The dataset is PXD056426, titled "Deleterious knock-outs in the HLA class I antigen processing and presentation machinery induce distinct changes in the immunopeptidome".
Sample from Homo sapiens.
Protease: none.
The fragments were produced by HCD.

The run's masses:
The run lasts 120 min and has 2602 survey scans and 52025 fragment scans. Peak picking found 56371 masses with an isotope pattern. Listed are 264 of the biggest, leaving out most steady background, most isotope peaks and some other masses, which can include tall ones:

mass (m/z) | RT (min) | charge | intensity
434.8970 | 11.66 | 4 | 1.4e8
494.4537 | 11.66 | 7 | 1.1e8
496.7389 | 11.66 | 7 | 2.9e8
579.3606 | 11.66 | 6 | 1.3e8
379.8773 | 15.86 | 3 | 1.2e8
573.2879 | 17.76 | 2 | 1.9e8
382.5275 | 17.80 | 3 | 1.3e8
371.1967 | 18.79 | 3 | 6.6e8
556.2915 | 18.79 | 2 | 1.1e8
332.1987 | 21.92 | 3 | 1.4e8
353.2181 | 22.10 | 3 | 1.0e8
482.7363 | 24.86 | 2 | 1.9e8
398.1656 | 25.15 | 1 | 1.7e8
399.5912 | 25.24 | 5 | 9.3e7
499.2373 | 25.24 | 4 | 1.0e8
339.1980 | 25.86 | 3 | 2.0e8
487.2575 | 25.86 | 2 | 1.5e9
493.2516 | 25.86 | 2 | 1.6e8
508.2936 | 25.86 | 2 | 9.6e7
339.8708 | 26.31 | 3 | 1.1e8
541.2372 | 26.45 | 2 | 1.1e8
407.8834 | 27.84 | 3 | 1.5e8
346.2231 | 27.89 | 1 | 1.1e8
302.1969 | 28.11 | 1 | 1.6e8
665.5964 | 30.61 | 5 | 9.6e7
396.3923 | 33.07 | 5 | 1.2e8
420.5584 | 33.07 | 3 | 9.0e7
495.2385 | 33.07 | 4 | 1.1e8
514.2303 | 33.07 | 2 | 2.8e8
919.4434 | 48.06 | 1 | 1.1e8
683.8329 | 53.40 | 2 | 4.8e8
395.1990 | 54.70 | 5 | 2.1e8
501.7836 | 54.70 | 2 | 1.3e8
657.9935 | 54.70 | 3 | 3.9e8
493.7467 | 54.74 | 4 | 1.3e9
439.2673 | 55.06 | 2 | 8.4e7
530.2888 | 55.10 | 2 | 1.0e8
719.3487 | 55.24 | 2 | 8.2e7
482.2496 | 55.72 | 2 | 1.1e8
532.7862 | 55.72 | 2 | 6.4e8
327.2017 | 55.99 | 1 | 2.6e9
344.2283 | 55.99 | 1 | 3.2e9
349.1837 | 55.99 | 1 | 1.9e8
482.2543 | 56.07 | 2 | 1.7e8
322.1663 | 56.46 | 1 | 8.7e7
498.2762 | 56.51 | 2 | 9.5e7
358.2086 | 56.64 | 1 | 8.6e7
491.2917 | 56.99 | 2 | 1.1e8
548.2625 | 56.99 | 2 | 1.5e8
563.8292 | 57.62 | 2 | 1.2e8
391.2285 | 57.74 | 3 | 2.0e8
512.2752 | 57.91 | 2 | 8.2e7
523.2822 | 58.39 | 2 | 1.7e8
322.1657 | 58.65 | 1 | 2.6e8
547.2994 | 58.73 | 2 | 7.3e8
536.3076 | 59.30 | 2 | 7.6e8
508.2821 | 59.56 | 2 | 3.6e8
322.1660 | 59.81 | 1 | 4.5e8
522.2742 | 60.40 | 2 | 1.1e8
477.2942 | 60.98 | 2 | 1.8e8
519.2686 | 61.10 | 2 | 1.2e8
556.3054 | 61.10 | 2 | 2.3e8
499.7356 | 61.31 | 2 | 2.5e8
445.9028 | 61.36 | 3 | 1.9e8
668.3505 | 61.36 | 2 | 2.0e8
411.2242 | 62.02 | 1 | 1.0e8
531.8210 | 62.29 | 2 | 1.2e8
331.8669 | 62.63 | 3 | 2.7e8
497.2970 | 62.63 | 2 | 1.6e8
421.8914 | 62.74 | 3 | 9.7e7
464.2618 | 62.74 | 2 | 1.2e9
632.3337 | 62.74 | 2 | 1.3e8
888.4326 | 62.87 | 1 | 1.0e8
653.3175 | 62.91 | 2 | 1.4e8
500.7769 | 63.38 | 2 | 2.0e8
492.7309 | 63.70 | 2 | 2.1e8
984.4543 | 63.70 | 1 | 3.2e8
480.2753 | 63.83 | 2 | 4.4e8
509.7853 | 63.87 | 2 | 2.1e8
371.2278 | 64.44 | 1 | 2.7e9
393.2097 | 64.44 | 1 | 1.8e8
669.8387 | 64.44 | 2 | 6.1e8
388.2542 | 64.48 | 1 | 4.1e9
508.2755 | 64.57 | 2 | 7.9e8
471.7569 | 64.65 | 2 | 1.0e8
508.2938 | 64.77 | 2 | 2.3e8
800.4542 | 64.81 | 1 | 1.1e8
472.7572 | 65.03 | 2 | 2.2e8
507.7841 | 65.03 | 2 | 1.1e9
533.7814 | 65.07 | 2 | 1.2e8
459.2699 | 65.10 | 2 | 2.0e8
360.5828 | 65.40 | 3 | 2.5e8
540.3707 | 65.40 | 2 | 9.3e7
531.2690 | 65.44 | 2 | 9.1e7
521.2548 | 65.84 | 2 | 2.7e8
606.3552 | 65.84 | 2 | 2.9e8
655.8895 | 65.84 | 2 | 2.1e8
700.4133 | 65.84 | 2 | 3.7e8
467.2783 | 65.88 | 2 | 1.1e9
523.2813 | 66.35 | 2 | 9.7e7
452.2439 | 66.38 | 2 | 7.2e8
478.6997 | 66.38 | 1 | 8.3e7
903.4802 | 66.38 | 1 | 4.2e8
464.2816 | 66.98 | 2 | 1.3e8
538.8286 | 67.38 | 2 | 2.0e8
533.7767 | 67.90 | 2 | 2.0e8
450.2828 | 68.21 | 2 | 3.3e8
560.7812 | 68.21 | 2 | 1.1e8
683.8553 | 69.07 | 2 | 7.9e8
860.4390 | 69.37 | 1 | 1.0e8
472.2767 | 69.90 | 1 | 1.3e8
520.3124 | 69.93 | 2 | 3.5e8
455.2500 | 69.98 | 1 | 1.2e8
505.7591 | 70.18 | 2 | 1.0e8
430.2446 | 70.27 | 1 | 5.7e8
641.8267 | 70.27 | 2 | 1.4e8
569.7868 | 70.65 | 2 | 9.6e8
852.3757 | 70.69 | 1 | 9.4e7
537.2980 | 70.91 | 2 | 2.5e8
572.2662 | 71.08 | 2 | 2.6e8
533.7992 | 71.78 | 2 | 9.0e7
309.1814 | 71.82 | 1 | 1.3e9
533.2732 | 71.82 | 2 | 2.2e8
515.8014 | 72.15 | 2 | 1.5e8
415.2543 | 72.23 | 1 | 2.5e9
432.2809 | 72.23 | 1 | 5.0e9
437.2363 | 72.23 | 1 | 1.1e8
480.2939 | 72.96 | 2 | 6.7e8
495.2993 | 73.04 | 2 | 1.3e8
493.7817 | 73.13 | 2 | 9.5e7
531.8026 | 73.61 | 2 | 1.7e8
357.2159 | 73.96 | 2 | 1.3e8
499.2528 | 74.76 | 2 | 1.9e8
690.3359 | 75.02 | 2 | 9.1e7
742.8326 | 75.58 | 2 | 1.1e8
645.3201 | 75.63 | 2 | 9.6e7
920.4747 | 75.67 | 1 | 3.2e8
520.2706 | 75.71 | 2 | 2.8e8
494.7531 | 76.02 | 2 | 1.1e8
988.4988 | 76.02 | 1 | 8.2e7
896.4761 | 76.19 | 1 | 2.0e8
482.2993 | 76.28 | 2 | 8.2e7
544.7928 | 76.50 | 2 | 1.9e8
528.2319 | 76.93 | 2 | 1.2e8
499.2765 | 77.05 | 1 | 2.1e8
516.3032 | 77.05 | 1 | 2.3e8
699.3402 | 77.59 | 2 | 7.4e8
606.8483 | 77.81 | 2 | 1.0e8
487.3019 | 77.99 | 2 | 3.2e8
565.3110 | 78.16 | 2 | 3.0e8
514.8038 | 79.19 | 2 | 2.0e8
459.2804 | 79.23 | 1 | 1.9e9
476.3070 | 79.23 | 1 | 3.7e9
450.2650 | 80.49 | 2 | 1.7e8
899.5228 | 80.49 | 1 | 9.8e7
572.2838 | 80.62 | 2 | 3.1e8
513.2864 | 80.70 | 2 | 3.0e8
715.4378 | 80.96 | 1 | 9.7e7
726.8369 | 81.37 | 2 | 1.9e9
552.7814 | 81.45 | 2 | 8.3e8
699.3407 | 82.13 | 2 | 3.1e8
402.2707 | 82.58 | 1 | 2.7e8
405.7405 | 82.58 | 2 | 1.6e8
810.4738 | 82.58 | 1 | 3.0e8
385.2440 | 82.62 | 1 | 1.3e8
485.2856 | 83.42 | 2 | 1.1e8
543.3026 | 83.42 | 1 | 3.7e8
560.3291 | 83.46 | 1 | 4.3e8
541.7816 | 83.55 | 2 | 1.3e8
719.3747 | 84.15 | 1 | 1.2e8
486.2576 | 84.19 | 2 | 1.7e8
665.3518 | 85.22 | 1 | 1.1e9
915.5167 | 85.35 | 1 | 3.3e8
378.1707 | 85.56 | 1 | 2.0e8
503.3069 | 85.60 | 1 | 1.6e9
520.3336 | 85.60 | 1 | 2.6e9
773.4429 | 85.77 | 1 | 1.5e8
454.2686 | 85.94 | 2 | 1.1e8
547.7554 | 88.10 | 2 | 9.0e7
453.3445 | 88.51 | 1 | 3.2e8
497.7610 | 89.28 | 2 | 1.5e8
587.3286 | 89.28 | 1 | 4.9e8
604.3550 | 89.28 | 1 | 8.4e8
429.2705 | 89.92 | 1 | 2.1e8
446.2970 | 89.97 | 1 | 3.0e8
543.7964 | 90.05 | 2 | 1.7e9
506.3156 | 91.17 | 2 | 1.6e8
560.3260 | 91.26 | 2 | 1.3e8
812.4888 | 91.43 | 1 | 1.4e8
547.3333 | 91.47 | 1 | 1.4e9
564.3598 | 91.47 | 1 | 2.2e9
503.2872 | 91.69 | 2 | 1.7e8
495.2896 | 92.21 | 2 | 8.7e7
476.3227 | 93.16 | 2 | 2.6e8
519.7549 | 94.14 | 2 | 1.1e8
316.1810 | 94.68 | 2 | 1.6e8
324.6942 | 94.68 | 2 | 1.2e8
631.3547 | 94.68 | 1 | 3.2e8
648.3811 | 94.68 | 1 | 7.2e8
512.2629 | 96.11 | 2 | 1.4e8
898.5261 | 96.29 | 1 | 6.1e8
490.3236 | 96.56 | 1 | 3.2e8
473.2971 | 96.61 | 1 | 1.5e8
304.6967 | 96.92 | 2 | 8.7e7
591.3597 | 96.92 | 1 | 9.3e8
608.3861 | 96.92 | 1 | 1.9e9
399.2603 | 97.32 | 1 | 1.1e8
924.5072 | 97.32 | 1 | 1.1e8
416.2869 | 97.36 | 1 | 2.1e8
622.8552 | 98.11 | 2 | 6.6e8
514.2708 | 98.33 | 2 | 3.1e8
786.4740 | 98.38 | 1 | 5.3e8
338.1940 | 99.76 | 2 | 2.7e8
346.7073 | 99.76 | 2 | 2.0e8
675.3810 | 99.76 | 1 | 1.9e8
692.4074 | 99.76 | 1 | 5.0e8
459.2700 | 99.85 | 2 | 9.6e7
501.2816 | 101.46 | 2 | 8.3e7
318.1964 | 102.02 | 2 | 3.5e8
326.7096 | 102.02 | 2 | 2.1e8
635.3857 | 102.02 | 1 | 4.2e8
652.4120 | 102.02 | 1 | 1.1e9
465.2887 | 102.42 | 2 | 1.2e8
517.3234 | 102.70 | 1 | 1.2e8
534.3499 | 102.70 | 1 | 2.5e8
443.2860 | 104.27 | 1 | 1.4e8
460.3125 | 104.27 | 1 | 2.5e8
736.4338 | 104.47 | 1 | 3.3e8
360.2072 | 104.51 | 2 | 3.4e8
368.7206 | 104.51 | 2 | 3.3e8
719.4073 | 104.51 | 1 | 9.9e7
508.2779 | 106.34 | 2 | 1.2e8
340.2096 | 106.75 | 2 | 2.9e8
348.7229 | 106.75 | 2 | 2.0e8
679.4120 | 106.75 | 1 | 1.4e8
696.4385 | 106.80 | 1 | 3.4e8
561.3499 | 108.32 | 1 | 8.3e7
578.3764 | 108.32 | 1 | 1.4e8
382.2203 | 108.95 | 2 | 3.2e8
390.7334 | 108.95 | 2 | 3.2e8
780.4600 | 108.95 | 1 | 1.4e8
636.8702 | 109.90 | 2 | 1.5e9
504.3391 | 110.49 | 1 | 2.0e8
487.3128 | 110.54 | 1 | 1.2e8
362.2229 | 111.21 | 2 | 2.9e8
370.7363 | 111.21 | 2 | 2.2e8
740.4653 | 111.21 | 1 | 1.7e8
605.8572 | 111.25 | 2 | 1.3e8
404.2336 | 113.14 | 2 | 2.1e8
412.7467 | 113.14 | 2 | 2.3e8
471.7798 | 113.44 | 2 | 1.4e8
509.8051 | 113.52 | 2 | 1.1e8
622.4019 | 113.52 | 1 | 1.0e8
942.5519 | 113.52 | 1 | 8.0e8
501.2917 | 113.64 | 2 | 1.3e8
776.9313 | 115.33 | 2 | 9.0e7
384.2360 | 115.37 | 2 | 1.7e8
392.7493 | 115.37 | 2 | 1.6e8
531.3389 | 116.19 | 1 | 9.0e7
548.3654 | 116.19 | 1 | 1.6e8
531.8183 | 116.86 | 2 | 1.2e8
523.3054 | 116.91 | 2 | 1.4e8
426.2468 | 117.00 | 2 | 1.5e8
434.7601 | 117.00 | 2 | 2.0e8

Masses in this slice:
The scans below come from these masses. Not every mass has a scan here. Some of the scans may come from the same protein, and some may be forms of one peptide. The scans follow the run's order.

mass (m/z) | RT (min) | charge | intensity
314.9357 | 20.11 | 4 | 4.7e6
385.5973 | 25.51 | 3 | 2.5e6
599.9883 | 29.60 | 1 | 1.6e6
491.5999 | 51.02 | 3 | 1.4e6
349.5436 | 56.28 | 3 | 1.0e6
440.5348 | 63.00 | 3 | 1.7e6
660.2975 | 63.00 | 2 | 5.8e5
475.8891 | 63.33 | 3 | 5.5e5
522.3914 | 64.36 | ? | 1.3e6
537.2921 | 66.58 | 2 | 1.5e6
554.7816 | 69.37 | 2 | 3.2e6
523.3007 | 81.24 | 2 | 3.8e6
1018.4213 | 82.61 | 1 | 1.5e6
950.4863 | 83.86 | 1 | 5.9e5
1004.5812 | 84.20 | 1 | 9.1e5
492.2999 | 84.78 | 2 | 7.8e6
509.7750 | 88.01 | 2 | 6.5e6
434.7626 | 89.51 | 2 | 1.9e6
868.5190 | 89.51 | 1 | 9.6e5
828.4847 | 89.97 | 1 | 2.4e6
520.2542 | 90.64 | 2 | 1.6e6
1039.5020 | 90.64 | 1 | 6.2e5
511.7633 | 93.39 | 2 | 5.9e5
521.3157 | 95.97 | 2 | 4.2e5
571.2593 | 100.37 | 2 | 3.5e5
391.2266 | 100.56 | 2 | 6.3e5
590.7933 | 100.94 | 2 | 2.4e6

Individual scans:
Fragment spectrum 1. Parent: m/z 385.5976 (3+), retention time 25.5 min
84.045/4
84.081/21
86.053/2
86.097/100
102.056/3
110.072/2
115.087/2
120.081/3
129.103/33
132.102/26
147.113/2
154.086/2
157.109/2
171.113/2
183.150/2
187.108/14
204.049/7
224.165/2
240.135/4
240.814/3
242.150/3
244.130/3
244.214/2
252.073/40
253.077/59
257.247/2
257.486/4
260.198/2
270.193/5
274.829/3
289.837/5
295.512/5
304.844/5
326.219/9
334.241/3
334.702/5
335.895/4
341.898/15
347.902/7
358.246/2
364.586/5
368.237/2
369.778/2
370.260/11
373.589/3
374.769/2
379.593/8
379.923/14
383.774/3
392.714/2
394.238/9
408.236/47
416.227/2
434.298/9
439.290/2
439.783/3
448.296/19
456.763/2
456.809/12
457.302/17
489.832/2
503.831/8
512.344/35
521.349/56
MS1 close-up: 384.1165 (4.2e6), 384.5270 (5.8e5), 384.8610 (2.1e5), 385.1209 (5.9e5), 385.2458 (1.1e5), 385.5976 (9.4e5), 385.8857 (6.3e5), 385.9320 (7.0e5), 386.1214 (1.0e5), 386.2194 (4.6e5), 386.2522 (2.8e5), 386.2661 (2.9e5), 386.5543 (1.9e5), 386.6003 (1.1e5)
Peaks accounted for:
imm L/I 86.097
b8^2+ 512.344
y1 132.102
imm K-NH3 84.081
b7^2+ 448.296
parent-NH3^3+ 379.923
b8-NH3^2+ 503.831
parent-H2O^3+ 379.593
b2 270.193
imm E-H2O 84.045
b7-NH3^2+ 439.783
imm E 102.056
b6^2+ 383.774
b5^2+ 334.241
y2 260.198
b7-H2O^2+ 439.290
b6-H2O^2+ 374.769
Interpretation: RILRKVEKI
Assignment confidence: good
Alternatives: none found
From: Thymidylate synthase (TYMS, P04818)

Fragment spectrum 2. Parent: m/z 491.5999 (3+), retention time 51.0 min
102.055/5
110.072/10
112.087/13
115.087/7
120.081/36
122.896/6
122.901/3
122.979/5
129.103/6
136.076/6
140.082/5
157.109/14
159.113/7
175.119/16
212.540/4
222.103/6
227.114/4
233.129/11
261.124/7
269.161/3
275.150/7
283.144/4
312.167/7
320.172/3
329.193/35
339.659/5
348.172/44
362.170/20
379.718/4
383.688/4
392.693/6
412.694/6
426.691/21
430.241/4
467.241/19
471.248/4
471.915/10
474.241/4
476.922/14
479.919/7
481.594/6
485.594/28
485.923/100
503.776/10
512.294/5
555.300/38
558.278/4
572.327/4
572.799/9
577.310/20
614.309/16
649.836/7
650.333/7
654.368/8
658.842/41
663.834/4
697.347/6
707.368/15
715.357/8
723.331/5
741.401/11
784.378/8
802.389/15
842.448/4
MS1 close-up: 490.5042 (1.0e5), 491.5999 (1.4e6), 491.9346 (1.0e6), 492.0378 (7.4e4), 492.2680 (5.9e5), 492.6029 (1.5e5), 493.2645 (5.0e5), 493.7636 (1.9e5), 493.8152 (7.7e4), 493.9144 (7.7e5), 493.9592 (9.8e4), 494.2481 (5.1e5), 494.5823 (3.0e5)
Peaks accounted for:
parent-NH3^3+ 485.923
y11^2+ 658.842
y5-NH3 555.300
imm F 120.081
y3 329.193
parent-H2O^3+ 485.594
y10^2+ 577.310
b3 467.241
y1 175.119
b4 614.309
b6 802.389
y1-H2O 157.109
imm R-NH3 112.087
y7-NH3 741.401
y9^2+ 503.776
b9^2+ 572.799
y6-NH3 654.368
b6-H2O 784.378
b5 715.357
y3-NH3 312.167
y11-NH3^2+ 650.333
b11^2+ 649.836
imm Y 136.076
b5-H2O 697.347
b6-H2O^2+ 392.693
y8^2+ 430.241
y8-NH3 842.448
y7^2+ 379.718
y5 572.327
b2 320.172
Interpretation: RYFFTSVSRPGR
Assignment confidence: firm
Alternatives: none found
From: HLA class I histocompatibility antigen, A alpha chain (HLA-A, P04439)

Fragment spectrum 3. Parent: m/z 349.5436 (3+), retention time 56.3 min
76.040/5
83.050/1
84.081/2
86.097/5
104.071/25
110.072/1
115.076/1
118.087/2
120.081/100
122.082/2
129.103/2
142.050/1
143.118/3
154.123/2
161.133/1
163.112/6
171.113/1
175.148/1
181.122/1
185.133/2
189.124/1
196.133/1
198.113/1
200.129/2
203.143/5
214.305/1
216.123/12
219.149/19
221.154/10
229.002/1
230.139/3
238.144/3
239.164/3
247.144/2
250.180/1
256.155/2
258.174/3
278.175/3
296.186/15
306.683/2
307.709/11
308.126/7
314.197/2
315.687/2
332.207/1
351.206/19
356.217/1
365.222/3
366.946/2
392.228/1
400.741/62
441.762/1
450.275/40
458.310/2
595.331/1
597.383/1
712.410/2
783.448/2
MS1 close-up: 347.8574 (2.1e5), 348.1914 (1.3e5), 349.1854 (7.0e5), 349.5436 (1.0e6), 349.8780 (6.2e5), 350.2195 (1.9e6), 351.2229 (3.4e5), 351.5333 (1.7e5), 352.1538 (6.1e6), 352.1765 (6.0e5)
Peaks accounted for:
imm F 120.081
y7^2+ 400.741
y8^2+ 450.275
a2 219.149
y5^2+ 307.709
imm L/I 86.097
y6^2+ 365.222
y6-NH3 712.410
y1 118.087
y7-NH3 783.448
y4 458.310
b2 247.144
y7-NH3^2+ 392.228
y2 189.124
y2-H2O 171.113
y5-NH3 597.383
y8-NH3^2+ 441.762
y6-H2O^2+ 356.217
Interpretation: FVADRLRAV
Assignment confidence: firm
Alternatives: none found
From: SAC3 domain-containing protein 1 (SAC3D1, A6NKF1)

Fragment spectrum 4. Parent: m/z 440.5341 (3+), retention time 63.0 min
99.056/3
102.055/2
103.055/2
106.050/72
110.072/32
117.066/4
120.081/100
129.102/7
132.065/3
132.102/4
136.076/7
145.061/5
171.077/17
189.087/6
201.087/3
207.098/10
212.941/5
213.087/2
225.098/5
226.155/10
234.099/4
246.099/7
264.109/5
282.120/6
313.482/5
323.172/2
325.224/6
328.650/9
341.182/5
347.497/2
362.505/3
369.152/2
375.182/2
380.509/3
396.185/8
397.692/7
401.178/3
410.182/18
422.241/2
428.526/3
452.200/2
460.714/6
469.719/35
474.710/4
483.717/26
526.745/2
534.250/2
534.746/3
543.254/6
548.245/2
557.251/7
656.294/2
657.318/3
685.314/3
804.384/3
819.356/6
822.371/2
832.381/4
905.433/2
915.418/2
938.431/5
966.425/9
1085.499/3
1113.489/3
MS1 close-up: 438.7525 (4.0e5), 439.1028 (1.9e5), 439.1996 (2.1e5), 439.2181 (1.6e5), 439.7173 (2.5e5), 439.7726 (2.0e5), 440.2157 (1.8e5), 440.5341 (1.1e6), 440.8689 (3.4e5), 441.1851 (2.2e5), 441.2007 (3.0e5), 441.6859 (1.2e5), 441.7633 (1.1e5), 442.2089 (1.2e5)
Peaks accounted for:
imm F 120.081
y1 106.050
imm H 110.072
b8^2+ 483.717
b7^2+ 410.182
y2 207.098
b8 966.425
b6^2+ 328.650
imm Y 136.076
b9^2+ 557.251
y2-H2O 189.087
b3 282.120
b7 819.356
a8 938.431
int SH 225.098
b2 145.061
b3-H2O 264.109
b8-H2O^2+ 474.710
a2 117.066
a9 1085.499
b9 1113.489
b7-H2O^2+ 401.178
b6 656.294
b4 369.152
b9-H2O^2+ 548.245
int SMR 375.182
Interpretation: GSHSMRYFFTS
Assignment confidence: firm
Alternatives: none found
From: HLA class I histocompatibility antigen, A alpha chain (HLA-A, P04439)

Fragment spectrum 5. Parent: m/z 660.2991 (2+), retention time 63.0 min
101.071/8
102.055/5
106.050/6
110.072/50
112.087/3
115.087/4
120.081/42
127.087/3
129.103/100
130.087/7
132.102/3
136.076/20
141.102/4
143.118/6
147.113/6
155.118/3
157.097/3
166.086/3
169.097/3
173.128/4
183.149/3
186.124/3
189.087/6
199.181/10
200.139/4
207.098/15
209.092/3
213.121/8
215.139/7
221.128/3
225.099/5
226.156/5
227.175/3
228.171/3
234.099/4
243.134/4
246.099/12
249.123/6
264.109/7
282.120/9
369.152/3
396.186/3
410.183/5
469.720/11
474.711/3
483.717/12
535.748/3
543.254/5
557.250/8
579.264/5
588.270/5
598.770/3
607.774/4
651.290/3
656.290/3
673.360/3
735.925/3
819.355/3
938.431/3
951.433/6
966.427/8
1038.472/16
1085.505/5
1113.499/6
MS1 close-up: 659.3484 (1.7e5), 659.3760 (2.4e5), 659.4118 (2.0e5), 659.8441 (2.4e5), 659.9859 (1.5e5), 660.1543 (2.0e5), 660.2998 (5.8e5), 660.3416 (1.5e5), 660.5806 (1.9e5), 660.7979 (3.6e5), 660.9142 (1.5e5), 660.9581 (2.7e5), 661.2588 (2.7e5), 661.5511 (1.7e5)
The same neutral mass as scan 4, at another charge and at about the same time. Shared peaks include that scan's b7, b7^2+, b8, b8^2+, b9, b9^2+, y1 and y2.
Peaks accounted for:
imm H 110.072
imm F 120.081
imm Y 136.076
y8 1038.472
y2 207.098
b8^2+ 483.717
b3 282.120
b8 966.427
b9^2+ 557.250
b3-H2O 264.109
y7 951.433
b9 1113.499
int FT 249.123
y2-H2O 189.087
y1 106.050
a9 1085.505
y9^2+ 588.270
y9-H2O^2+ 579.264
b7^2+ 410.183
int SH 225.099
b10^2+ 607.774
int FT-CO 221.128
b7 819.355
b4 369.152
parent-H2O^2+ 651.290
imm R-NH3 112.087
b8-H2O^2+ 474.711
b10-H2O^2+ 598.770
a8 938.431
b6 656.290
Interpretation: GSHSMRYFFTS
Assignment confidence: firm
Alternatives: none found
From: HLA class I histocompatibility antigen, A alpha chain (HLA-A, P04439)

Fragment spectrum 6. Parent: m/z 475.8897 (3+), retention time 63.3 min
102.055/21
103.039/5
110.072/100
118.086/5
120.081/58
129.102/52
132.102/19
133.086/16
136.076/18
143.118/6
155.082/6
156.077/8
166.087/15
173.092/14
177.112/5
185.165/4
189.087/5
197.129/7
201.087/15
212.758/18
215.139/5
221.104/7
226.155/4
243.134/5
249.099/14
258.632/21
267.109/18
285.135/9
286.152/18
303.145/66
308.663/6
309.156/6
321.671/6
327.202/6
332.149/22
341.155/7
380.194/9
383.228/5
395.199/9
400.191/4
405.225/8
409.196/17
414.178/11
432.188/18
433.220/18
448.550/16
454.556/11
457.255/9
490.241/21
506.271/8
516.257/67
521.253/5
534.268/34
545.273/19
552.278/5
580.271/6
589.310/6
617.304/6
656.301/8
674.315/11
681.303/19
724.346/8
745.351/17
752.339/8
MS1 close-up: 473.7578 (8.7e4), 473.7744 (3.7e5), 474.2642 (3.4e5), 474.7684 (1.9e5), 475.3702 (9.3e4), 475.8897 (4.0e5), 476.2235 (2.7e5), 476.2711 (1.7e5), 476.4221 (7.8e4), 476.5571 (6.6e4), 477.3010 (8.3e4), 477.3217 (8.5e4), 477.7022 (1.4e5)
Peaks accounted for:
imm H 110.072
b4-H2O 516.257
y2 303.145
imm F 120.081
b4 534.268
b5-H2O^2+ 332.149
b4-H2O^2+ 258.632
imm E 102.055
y4 545.273
b5 681.303
b2 286.152
int EH 267.109
y3 432.188
b3 433.220
y6 745.351
y1 166.087
int AE 201.087
int AE-CO 173.092
int EH-H2O 249.099
parent-CH4SO^3+ 454.556
y3-H2O 414.178
y5 674.315
int IEH 380.194
y2-H2O 285.135
y5-H2O 656.301
a4 506.271
a3 405.225
a6 724.346
b6 752.339
b5^2+ 341.155
b5-CH4SO 617.304
int EI 243.134
int EI-CO 215.139
Interpretation: REFTM(+15.99)AEIEHF
Assignment confidence: firm
Alternatives: none found
From: Glycine--tRNA ligase (GARS1, P41250)

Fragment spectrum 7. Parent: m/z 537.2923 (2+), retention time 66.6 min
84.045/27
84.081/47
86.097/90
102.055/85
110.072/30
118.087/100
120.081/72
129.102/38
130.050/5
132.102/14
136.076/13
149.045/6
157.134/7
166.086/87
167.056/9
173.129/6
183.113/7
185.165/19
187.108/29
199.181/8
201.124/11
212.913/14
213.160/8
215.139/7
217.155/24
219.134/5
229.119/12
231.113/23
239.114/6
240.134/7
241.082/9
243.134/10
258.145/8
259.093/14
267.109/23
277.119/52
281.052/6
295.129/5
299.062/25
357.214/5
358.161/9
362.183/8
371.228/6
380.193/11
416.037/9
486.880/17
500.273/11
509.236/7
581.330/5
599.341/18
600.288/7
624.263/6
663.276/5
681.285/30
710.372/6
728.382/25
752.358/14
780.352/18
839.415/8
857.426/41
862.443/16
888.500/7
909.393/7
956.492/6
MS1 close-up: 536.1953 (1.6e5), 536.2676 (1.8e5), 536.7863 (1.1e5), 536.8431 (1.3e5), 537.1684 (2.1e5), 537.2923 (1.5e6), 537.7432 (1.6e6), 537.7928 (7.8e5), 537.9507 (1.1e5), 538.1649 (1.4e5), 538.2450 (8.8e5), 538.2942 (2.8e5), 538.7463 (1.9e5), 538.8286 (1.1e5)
Peaks accounted for:
y1 118.087
imm L/I 86.097
imm E 102.055
imm K-NH3 84.081
b7 857.426
imm E-H2O 84.045
b6 728.382
y2 217.155
b5 599.341
b4 500.273
int EVE 358.161
b7-H2O 839.415
b2 258.145
b2-H2O 240.134
b3 371.228
b8 956.492
b6-H2O 710.372
b5-H2O 581.330
Interpretation: KEIEVEEVV
Assignment confidence: firm
Alternatives: none found
From: Mitogen-activated protein kinase kinase kinase 7 (MAP3K7, O43318)
Apparently also in the isolation window: HEIEDGVEF (2+), giving y1 166.086, b2 267.109, y2 295.129, b3 380.193, b4 509.236, b5 624.263, b6 681.285, b7 780.352, b8 909.393

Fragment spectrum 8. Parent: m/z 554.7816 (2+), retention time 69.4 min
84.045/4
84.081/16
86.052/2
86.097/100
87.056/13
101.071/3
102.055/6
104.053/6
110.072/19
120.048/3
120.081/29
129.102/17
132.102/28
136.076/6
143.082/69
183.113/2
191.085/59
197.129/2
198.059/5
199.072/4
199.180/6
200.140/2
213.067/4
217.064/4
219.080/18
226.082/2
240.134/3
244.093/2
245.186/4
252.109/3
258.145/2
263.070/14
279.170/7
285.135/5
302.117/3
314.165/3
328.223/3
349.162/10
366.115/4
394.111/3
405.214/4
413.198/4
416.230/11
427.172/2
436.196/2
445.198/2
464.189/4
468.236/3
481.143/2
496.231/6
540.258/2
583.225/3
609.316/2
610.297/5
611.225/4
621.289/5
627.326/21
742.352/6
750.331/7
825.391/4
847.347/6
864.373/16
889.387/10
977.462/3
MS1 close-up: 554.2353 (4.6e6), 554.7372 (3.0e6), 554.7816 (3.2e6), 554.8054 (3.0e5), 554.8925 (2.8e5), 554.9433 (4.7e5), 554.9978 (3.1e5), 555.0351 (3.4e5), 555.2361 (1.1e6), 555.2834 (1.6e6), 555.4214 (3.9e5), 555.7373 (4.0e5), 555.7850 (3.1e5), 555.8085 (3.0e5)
Peaks accounted for:
imm L/I 86.097
imm F 120.081
y1 132.102
imm K-NH3 84.081
b7 864.373
imm N 87.056
b6 750.331
b7-NH3 847.347
imm E 102.055
b5 621.289
imm E-H2O 84.045
b3 405.214
y2 245.186
b8 977.462
b2-H2O 240.134
b2 258.145
Interpretation: KEFSEENIL
Assignment confidence: firm
Alternatives: none found
From: Regulator of G-protein signaling 12 (RGS12, O14924)
Apparently also in the isolation window: SMM(+15.99)DPNHFL (2+), giving b2 219.080, y2 279.170, b3 366.115, y3 416.230, b4 481.143, y5 627.326, y6 742.352, y7 889.387

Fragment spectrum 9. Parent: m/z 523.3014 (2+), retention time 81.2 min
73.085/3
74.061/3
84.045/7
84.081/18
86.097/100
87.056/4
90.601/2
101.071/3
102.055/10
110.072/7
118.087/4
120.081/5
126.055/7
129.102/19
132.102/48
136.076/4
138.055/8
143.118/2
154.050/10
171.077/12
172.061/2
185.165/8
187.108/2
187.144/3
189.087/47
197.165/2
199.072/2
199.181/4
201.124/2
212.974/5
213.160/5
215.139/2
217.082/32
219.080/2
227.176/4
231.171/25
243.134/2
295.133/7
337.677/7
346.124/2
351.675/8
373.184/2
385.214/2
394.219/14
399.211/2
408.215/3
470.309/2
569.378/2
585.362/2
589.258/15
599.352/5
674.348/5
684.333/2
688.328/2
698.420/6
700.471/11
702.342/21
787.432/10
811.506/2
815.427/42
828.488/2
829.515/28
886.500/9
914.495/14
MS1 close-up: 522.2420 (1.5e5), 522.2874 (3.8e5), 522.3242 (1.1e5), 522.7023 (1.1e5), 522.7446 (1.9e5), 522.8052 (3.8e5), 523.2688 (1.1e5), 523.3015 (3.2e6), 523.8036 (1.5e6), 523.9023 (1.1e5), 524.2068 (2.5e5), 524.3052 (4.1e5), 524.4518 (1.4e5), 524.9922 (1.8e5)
Peaks accounted for:
imm L/I 86.097
y1 132.102
a2 189.087
b7 815.427
b2 217.082
y7 829.515
y2 231.171
b6 702.342
b5 589.258
b8 914.495
y6 700.471
a7 787.432
imm E 102.055
a8 886.500
b6^2+ 351.675
b5^2+ 295.133
imm E-H2O 84.045
a6 674.348
y2-H2O 213.160
int IL-CO 199.181
int IL 227.176
b7^2+ 408.215
b7-H2O^2+ 399.211
b2-H2O 199.072
b3 346.124
b6-H2O 684.333
int SRIL 470.309
y7-H2O 811.506
int ESR 373.184
Interpretation: SEESRILVL
Assignment confidence: firm
Alternatives: none found
From: Ankyrin repeat and SOCS box protein 6 (ASB6, Q9NWX5)

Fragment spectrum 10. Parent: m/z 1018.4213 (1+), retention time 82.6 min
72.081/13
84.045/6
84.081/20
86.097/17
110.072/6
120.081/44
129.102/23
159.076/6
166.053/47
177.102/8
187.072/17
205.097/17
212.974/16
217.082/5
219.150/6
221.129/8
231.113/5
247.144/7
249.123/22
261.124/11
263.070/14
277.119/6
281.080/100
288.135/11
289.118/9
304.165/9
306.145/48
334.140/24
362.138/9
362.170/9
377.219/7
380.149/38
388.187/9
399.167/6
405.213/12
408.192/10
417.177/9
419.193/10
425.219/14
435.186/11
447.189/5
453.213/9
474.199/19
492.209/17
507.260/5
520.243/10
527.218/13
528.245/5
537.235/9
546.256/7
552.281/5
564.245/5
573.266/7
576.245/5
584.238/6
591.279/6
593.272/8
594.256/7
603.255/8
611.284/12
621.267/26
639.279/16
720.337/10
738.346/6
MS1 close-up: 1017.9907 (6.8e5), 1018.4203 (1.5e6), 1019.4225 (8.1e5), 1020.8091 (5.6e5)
Peaks accounted for:
y2 281.080
a3 306.145
y1 166.053
imm F 120.081
y3 380.149
b6-H2O 621.267
b3 334.140
int FT 249.123
b5-H2O 474.199
b5 492.209
int GF 205.097
b2 187.072
b6 639.279
y2-H2O 263.070
y4 527.218
imm V 72.081
a6 611.284
int TGFV 405.213
b4 435.186
b7-H2O 720.337
y5-CH4SO 520.243
int GFVD 419.193
int GFV 304.165
int FTGF 453.213
y3-H2O 362.138
b4-H2O 417.177
int FVD 362.170
int FT-CO 221.129
int GF-CO 177.102
int FV 247.144
int EF 277.119
b7 738.346
y5 584.238
int FV-CO 219.150
imm E-H2O 84.045
a2 159.076
y2-CH4SO 217.082
int FT-H2O 231.113
Interpretation: GEFTGFVDM(+15.99)
Assignment confidence: firm
Alternatives: none found
From: 116 kDa U5 small nuclear ribonucleoprotein component (EFTUD2, Q15029)

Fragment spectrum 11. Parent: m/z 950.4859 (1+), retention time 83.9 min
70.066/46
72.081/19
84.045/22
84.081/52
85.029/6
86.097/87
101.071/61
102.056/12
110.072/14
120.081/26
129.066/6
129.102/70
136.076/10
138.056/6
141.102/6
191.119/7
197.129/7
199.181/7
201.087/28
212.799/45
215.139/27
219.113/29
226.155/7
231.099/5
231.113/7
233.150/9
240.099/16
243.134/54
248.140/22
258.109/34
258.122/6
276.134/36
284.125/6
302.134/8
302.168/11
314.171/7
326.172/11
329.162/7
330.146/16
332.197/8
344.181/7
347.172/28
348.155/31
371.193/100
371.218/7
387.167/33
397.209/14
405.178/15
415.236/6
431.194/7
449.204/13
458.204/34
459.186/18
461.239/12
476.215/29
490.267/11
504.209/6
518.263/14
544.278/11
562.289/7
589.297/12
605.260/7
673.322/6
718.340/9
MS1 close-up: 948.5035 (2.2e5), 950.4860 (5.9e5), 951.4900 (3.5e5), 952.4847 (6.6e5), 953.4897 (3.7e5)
Peaks accounted for:
b3 371.193
imm L/I 86.097
imm Q 101.071
b2 243.134
int EQF-H2O 387.167
int FAE 348.155
int EQFA 476.215
int QFA 347.172
a2 215.139
imm F 120.081
imm E-H2O 84.045
int FAE-H2O 330.146
int EQF 405.178
b4 518.263
int FAET 449.204
imm E 102.056
b5 589.297
a4 490.267
b6 718.340
y2 233.150
int AET 302.134
y3-H2O 344.181
y5-H2O 562.289
int AET-H2O 284.125
Interpretation: IEQFAETL
Assignment confidence: good
Alternatives: none found
From: Polyadenylate-binding protein-interacting protein 1 (PAIP1, Q9H074)

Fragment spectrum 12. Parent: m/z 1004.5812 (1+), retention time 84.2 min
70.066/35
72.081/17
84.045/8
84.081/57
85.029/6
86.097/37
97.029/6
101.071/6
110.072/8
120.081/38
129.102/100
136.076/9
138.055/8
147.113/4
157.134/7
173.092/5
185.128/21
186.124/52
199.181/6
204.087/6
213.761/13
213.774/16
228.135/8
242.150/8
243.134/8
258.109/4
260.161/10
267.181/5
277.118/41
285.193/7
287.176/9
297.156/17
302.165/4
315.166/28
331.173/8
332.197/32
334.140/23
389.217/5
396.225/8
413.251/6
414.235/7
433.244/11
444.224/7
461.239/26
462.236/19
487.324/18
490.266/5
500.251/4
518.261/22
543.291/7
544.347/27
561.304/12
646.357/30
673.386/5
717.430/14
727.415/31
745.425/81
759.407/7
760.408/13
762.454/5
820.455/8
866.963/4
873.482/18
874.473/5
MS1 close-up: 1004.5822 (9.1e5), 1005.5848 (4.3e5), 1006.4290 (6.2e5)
Peaks accounted for:
b7 745.425
imm K-NH3 84.081
int GK 186.124
int FE 277.118
imm F 120.081
imm L/I 86.097
b3 332.197
b7-H2O 727.415
b6 646.357
int EGK 315.166
y5 544.347
b4 461.239
int FEG 334.140
b5 518.261
b2 185.128
int FEGK 462.236
b8 873.482
y4 487.324
int EGK-H2O 297.156
imm V 72.081
a7 717.430
a4 433.244
y2 260.161
y2-H2O 242.150
y7 820.455
imm E-H2O 84.045
int VQ 228.135
a2 157.134
int EGKV 414.235
int GKV 285.193
imm Q 101.071
int GKVQ 413.251
y6 673.386
a5 490.266
b5-H2O 500.251
Interpretation: ALFEGKVQL
Assignment confidence: firm
Alternatives: none found
From: WD repeat-containing protein 19 (WDR19, Q8NEZ3)

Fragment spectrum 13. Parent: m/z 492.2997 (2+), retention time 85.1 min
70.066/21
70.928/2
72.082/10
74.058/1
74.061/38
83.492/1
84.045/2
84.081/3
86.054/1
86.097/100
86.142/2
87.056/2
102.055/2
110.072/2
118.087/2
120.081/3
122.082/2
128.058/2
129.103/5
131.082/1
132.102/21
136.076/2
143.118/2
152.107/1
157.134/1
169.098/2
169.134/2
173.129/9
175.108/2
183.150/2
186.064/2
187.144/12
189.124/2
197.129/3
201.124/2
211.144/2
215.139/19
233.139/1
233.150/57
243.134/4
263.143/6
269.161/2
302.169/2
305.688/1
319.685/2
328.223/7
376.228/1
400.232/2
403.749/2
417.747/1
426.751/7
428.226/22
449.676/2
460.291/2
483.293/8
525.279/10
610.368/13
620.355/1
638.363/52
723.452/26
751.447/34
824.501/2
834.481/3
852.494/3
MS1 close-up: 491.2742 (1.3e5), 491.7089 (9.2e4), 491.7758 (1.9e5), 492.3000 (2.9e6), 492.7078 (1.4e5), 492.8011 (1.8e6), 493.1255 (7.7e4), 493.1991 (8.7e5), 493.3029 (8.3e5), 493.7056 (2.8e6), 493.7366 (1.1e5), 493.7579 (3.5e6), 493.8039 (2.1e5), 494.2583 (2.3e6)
Peaks accounted for:
imm L/I 86.097
y2 233.150
b6 638.363
imm T 74.061
b7 751.447
a7 723.452
b4 428.226
imm P 70.066
y1 132.102
y2-H2O 215.139
a6 610.368
b5 525.279
parent-H2O^2+ 483.293
y3-H2O 328.223
b8^2+ 426.751
b5^2+ 263.143
b8 852.494
b8-H2O 834.481
imm E 102.055
int PL-CO 183.150
b6^2+ 319.685
a4 400.232
int PL 211.144
a8 824.501
imm E-H2O 84.045
b7^2+ 376.228
b8-H2O^2+ 417.747
b6-H2O 620.355
Interpretation: RAAEPLLTL
Assignment confidence: firm
Alternatives: none found
From: Ribosome quality control complex subunit NEMF (NEMF, O60524)

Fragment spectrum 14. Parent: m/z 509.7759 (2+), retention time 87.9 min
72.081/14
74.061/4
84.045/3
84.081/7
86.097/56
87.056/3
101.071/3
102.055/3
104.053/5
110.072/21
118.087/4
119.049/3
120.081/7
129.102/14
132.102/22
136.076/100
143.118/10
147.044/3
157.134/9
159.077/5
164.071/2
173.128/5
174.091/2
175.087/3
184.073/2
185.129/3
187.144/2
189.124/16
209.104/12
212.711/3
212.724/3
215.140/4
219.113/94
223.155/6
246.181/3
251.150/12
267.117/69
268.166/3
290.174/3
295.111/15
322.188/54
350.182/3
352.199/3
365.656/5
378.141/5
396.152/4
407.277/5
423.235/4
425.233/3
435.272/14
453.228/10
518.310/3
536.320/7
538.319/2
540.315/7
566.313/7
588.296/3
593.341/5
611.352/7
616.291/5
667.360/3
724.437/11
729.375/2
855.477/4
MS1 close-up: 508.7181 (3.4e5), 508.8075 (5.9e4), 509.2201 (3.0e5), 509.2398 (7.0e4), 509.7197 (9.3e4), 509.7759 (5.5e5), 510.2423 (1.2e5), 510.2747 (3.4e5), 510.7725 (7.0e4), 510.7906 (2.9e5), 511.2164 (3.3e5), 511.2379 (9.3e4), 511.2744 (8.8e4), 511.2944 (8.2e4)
Peaks accounted for:
imm Y 136.076
a2 267.117
imm L/I 86.097
int IAH 322.188
y1 132.102
imm H 110.072
y2 189.124
b2 295.111
int IAHI 435.272
int AH 209.104
int HI 251.150
y7 724.437
int MIAH 453.228
int IA-CO 157.134
y5 540.315
y6 611.352
int HI-CO 223.155
b5 616.291
int TG 159.077
y6-H2O 593.341
imm M 104.053
int IT 215.140
int AHIT 423.235
imm T 74.061
y8 855.477
int IA 185.129
int HIT 352.199
a5 588.296
y3 290.174
int IT-CO 187.144
b6 729.375
Interpretation: YMIAHITGL
Assignment confidence: firm
Alternatives: none found
From: Thymidylate synthase (TYMS, P04818)

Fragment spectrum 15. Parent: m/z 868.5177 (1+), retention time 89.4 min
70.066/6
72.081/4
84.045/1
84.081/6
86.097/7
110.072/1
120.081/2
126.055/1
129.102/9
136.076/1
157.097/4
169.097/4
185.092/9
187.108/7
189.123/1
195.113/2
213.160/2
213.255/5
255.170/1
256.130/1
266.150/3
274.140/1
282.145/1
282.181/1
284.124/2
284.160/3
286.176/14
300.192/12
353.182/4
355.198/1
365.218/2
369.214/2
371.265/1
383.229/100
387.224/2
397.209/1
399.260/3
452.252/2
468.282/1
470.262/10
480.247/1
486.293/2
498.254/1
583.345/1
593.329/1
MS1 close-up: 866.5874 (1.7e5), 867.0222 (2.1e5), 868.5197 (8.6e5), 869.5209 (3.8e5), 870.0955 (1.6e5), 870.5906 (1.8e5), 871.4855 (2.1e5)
Peaks accounted for:
y4 383.229
y3 286.176
b3 300.192
y5 470.262
int SP 185.092
imm L/I 86.097
b2 187.108
imm P 70.066
int SPPA 353.182
imm V 72.081
int SP-CO 157.097
int PA 169.097
int VSP 284.160
int PPA 266.150
b4 399.260
int VL 213.160
y5-H2O 452.252
b5 486.293
int PP 195.113
y4-H2O 365.218
y2 189.123
int SPP 282.145
b5-H2O 468.282
a4 371.265
b6 583.345
Interpretation: SVLVSPPAV
Assignment confidence: good
Alternatives: ALTPSLPGL (speculative)
Different peptides fit this precursor.
From: Krueppel-like factor 10 (KLF10, Q13118)

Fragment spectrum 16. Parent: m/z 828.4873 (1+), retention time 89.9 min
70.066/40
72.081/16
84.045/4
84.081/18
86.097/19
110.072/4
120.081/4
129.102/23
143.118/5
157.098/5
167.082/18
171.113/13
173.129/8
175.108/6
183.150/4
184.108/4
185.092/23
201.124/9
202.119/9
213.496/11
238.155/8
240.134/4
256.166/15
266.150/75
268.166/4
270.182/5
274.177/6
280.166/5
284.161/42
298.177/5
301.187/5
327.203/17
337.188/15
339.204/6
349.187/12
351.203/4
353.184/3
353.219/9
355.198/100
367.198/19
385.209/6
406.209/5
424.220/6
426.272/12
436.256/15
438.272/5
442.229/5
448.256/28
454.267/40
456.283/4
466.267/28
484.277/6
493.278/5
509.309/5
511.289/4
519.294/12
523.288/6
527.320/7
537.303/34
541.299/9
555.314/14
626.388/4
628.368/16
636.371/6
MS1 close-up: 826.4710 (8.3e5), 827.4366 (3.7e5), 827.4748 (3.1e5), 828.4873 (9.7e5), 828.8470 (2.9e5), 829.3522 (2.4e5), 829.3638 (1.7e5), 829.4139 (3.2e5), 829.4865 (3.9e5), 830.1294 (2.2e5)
Peaks accounted for:
int PSVA 355.198
int PSV-H2O 266.150
int PSV 284.161
int PSVAV 454.267
imm P 70.066
b6-H2O 537.303
b5-H2O 466.267
imm L/I 86.097
b4-H2O 367.198
y4-H2O 327.203
imm V 72.081
y7 628.368
y3-H2O 256.166
b6 555.314
b2 201.124
a2 173.129
a6 527.320
b7-H2O 636.371
y2 175.108
b4 385.209
y3 274.177
b5 484.277
b3 298.177
y2-H2O 157.098
a3 270.182
a5 456.283
int PSVAVG 511.289
Interpretation: SLPSVAVGV
Assignment confidence: firm
Alternatives: none found
From: Polycystin-1 (PKD1, P98161)

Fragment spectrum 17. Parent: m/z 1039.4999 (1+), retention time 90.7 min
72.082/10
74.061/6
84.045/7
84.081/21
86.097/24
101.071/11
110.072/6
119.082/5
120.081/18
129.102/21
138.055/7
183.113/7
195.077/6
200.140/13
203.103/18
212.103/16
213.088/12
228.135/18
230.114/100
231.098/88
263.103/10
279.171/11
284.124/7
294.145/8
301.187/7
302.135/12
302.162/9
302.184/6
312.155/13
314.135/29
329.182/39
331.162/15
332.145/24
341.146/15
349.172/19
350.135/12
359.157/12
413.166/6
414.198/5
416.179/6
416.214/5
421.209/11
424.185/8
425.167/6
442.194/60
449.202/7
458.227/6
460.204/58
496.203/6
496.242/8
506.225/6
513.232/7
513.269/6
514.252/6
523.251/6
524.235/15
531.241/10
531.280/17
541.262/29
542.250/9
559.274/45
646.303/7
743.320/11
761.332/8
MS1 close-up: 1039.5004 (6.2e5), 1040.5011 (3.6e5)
Peaks accounted for:
int TQ 230.114
b2 231.098
b4-H2O 442.194
b4 460.204
b5 559.274
int TQV 329.182
b5-H2O 541.262
b3 332.145
imm L/I 86.097
int QV 228.135
imm F 120.081
a2 203.103
a5 531.280
int TQ-H2O 212.103
int ETQ-H2O 341.146
int QV-CO 200.140
int VSD 302.135
int SDF 350.135
int ETQ 359.157
y2 279.171
imm Q 101.071
b7-H2O 743.320
imm V 72.082
int DF 263.103
b5-NH3 542.250
b7 761.332
imm E-H2O 84.045
int VSDF 449.202
int VSD-H2O 284.124
b6 646.303
int ETQV 458.227
a1 74.061
int TQVS 416.214
Interpretation: TETQVSDFL
Assignment confidence: firm
Alternatives: none found
From: Midnolin (MIDN, Q504T8)

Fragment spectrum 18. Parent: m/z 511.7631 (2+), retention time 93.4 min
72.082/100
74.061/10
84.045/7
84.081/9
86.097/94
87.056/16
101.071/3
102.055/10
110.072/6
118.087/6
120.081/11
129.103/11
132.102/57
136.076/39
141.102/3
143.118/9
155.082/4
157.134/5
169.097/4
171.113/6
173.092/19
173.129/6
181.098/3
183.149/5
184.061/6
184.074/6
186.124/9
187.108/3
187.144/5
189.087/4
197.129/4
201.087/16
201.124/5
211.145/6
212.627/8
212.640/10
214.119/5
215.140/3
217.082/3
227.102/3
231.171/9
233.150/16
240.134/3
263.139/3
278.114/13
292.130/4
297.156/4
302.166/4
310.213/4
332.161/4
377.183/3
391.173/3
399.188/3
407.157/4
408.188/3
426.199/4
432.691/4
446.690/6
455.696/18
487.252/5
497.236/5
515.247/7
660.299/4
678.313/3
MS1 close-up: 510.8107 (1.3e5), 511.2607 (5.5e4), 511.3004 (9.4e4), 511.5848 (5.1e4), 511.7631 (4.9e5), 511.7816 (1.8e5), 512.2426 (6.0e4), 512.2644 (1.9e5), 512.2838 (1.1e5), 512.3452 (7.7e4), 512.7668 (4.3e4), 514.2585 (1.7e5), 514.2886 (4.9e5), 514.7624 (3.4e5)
Peaks accounted for:
imm V 72.082
imm L/I 86.097
y1 132.102
imm Y 136.076
a2 173.092
b2 201.087
imm N 87.056
int YN 278.114
imm E 102.055
int NV-CO 186.124
y2 231.171
b6 515.247
imm E-H2O 84.045
int SL-CO 173.129
b6-H2O 497.236
int SL 201.124
int NV 214.119
a6 487.252
b7-H2O 660.299
int YNV 377.183
b7 678.313
Interpretation: AEGGSLYNVL
Assignment confidence: firm
Alternatives: none found
From: Mitogen-activated protein kinase kinase kinase 7 (MAP3K7, O43318)

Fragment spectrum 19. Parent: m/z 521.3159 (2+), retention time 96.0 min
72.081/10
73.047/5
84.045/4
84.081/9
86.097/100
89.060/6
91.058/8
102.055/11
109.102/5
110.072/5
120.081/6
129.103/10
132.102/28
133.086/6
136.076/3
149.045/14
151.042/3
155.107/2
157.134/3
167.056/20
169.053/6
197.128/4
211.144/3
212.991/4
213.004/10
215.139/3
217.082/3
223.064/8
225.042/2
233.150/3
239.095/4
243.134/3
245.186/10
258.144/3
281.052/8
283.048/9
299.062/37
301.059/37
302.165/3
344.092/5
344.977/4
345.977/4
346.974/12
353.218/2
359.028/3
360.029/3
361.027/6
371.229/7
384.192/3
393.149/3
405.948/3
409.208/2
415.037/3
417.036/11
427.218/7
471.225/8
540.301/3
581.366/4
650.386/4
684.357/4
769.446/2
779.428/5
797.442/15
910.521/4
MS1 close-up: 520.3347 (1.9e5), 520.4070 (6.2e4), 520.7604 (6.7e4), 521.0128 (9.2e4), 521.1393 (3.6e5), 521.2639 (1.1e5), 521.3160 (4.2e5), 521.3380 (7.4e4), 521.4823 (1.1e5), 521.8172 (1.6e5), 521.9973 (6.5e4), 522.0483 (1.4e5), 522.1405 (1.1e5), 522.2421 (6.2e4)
Peaks accounted for:
imm L/I 86.097
y1 132.102
b7 797.442
imm E 102.055
y2 245.186
imm K-NH3 84.081
b3 371.229
int PLSE 427.218
b7-H2O 779.428
b6-H2O 650.386
imm E-H2O 84.045
b5 581.366
b8 910.521
int PLSEI 540.301
b2 258.144
a7 769.446
b3-H2O 353.218
Interpretation: KEIPLSEIL
Assignment confidence: firm
Alternatives: none found
From: Serine/threonine-protein kinase D1 (PRKD1, Q15139) (or a close relative)

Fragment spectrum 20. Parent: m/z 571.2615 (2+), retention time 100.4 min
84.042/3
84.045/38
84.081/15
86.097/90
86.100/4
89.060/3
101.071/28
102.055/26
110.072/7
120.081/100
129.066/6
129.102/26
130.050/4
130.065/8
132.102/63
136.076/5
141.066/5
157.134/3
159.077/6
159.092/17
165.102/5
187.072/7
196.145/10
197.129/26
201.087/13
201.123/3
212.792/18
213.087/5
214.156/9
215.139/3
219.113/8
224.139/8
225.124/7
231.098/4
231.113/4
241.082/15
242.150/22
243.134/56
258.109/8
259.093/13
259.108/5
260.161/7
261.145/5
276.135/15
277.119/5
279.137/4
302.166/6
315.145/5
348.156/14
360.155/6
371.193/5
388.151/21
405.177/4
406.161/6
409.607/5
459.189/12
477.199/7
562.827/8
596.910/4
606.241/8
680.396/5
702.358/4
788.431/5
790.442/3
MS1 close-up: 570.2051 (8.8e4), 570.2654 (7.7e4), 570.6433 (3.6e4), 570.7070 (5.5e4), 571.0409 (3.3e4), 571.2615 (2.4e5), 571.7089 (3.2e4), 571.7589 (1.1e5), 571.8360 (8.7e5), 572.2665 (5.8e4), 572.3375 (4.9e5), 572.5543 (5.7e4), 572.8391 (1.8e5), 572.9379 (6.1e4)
Peaks accounted for:
imm F 120.081
imm L/I 86.097
y1 132.102
y2-H2O 243.134
imm E-H2O 84.045
imm Q 101.071
a1 102.055
b3-H2O 388.151
int FQ 276.135
b2-H2O 241.082
int EFA 348.156
b2 259.093
int AE 201.087
b4-H2O 459.189
b5 606.241
int QE 258.109
int FA 219.113
b4 477.199
b3 406.161
int EF-H2O 259.108
int EF 277.119
y2 261.145
y3-H2O 371.193
a2 231.098
int EFQ 405.177
Interpretation: EEFAEFQEL
Assignment confidence: firm
Alternatives: none found
From: Protein MIX23 (MIX23, Q4VC31)

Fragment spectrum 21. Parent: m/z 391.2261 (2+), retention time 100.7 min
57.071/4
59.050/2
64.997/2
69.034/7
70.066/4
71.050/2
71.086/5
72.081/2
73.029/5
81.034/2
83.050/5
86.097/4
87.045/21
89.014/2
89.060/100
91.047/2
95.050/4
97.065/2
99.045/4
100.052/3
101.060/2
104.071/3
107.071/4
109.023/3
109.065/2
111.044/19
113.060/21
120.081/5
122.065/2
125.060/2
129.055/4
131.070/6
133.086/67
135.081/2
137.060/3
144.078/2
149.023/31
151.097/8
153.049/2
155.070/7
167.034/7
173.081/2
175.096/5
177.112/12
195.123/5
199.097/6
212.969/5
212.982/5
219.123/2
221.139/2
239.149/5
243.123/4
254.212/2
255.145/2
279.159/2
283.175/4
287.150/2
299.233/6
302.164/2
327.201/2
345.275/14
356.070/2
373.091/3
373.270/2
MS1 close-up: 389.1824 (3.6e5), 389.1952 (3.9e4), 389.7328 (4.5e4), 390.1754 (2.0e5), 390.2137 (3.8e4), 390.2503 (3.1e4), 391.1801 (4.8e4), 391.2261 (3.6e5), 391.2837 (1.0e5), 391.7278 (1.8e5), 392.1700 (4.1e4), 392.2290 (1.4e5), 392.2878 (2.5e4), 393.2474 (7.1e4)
Peaks accounted for: no ion series assigned
Interpretation: not identified

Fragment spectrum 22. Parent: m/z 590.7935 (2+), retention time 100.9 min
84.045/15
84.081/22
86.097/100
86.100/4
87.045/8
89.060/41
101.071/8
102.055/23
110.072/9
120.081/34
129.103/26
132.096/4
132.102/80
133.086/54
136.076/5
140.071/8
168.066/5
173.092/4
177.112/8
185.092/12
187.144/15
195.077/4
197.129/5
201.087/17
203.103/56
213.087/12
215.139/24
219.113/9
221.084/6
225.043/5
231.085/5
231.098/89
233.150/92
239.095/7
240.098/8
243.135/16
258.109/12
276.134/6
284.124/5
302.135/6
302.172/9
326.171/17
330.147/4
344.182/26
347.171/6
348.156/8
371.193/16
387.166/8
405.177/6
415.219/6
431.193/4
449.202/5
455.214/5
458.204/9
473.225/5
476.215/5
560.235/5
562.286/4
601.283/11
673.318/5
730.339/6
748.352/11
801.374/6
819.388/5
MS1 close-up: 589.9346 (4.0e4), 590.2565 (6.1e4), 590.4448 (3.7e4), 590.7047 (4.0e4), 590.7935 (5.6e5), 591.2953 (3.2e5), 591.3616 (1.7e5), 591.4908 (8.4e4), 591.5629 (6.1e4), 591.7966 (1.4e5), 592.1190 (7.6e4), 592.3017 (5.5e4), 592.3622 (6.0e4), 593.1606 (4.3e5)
Compared with scan 11, the neutral mass is about 230.09 Da heavier. Shared peaks include scan 11's y2. Shifted by that mass: that scan's b2 to 473.225 (b4 here), b3 to 601.283 (b5 here), b4 to 748.352 (b6 here), b5 to 819.388 (b7 here).
Peaks accounted for:
imm L/I 86.097
y2 233.150
b2 231.098
y1 132.102
a2 203.103
imm F 120.081
b3 344.182
y2-H2O 215.139
imm E 102.055
int AE 201.087
b3-H2O 326.171
int IEQ 371.193
int EI 243.135
imm E-H2O 84.045
b2-H2O 213.087
int EQ 258.109
b6 748.352
b5 601.283
int FA 219.113
int EQF-H2O 387.166
int EQ-H2O 240.098
int FAE 348.156
imm Q 101.071
int QF 276.134
y4-H2O 415.219
int EQF 405.177
b6-H2O 730.339
int QFA 347.171
int AET 302.135
b7-H2O 801.374
b7 819.388
int EQFA 476.215
b4 473.225
int AET-H2O 284.124
b4-H2O 455.214
int FAET 449.202
y5-H2O 562.286
int FAE-H2O 330.147
int AE-CO 173.092
Interpretation: TEIEQFAETL
Assignment confidence: firm
Alternatives: none found
From: Polyadenylate-binding protein-interacting protein 1 (PAIP1, Q9H074)

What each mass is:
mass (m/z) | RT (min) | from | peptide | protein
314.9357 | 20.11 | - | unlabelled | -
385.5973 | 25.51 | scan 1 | RILRKVEKI | TYMS
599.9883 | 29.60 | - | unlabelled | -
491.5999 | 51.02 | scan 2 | RYFFTSVSRPGR | HLA-A
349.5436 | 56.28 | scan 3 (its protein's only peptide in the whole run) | FVADRLRAV | SAC3D1 (rests on one peptide)
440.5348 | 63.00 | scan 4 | GSHSMRYFFTS | HLA-A
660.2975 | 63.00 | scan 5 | GSHSMRYFFTS | HLA-A
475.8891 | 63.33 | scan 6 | REFTM(+15.99)AEIEHF | GARS1
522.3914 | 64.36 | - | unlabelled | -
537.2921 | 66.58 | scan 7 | KEIEVEEVV | MAP3K7
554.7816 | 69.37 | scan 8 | KEFSEENIL | RGS12
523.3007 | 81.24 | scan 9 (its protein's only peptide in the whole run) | SEESRILVL | ASB6 (rests on one peptide)
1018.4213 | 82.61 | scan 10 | GEFTGFVDM(+15.99) | EFTUD2
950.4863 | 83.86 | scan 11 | IEQFAETL | PAIP1
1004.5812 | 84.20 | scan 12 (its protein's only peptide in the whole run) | ALFEGKVQL | WDR19 (rests on one peptide)
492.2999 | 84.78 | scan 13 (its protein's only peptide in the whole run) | RAAEPLLTL | NEMF (rests on one peptide)
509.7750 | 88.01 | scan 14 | YMIAHITGL | TYMS
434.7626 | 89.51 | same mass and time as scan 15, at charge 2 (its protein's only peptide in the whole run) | SVLVSPPAV | KLF10 (rests on one peptide)
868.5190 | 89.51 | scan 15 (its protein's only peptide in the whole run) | SVLVSPPAV | KLF10 (rests on one peptide)
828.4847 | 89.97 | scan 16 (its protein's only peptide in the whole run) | SLPSVAVGV | PKD1 (rests on one peptide)
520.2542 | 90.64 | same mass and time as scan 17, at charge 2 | TETQVSDFL | MIDN
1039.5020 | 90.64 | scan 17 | TETQVSDFL | MIDN
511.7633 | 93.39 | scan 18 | AEGGSLYNVL | MAP3K7
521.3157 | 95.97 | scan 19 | KEIPLSEIL | PRKD1 (or a close relative)
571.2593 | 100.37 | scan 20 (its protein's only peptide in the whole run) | EEFAEFQEL | MIX23 (rests on one peptide)
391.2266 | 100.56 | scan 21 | unlabelled | -
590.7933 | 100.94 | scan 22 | TEIEQFAETL | PAIP1

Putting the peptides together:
- Scans 1 and 14: 2 peptides of Thymidylate synthase (TYMS, P04818). These scans cover residues 235-243 and 280-288 of its 313 residues.
- Scans 2, 4 and 5: 2 peptides of HLA class I histocompatibility antigen, A alpha chain (HLA-A, P04439). These scans cover residues 25-41 of its 365 residues.
- Scans 7 and 18: 2 peptides of Mitogen-activated protein kinase kinase kinase 7 (MAP3K7, O43318). These scans cover residues 34-42 and 107-116 of its 606 residues.
- Scans 11 and 22: 2 peptides of Polyadenylate-binding protein-interacting protein 1 (PAIP1, Q9H074). These scans cover residues 178-187 of its 479 residues.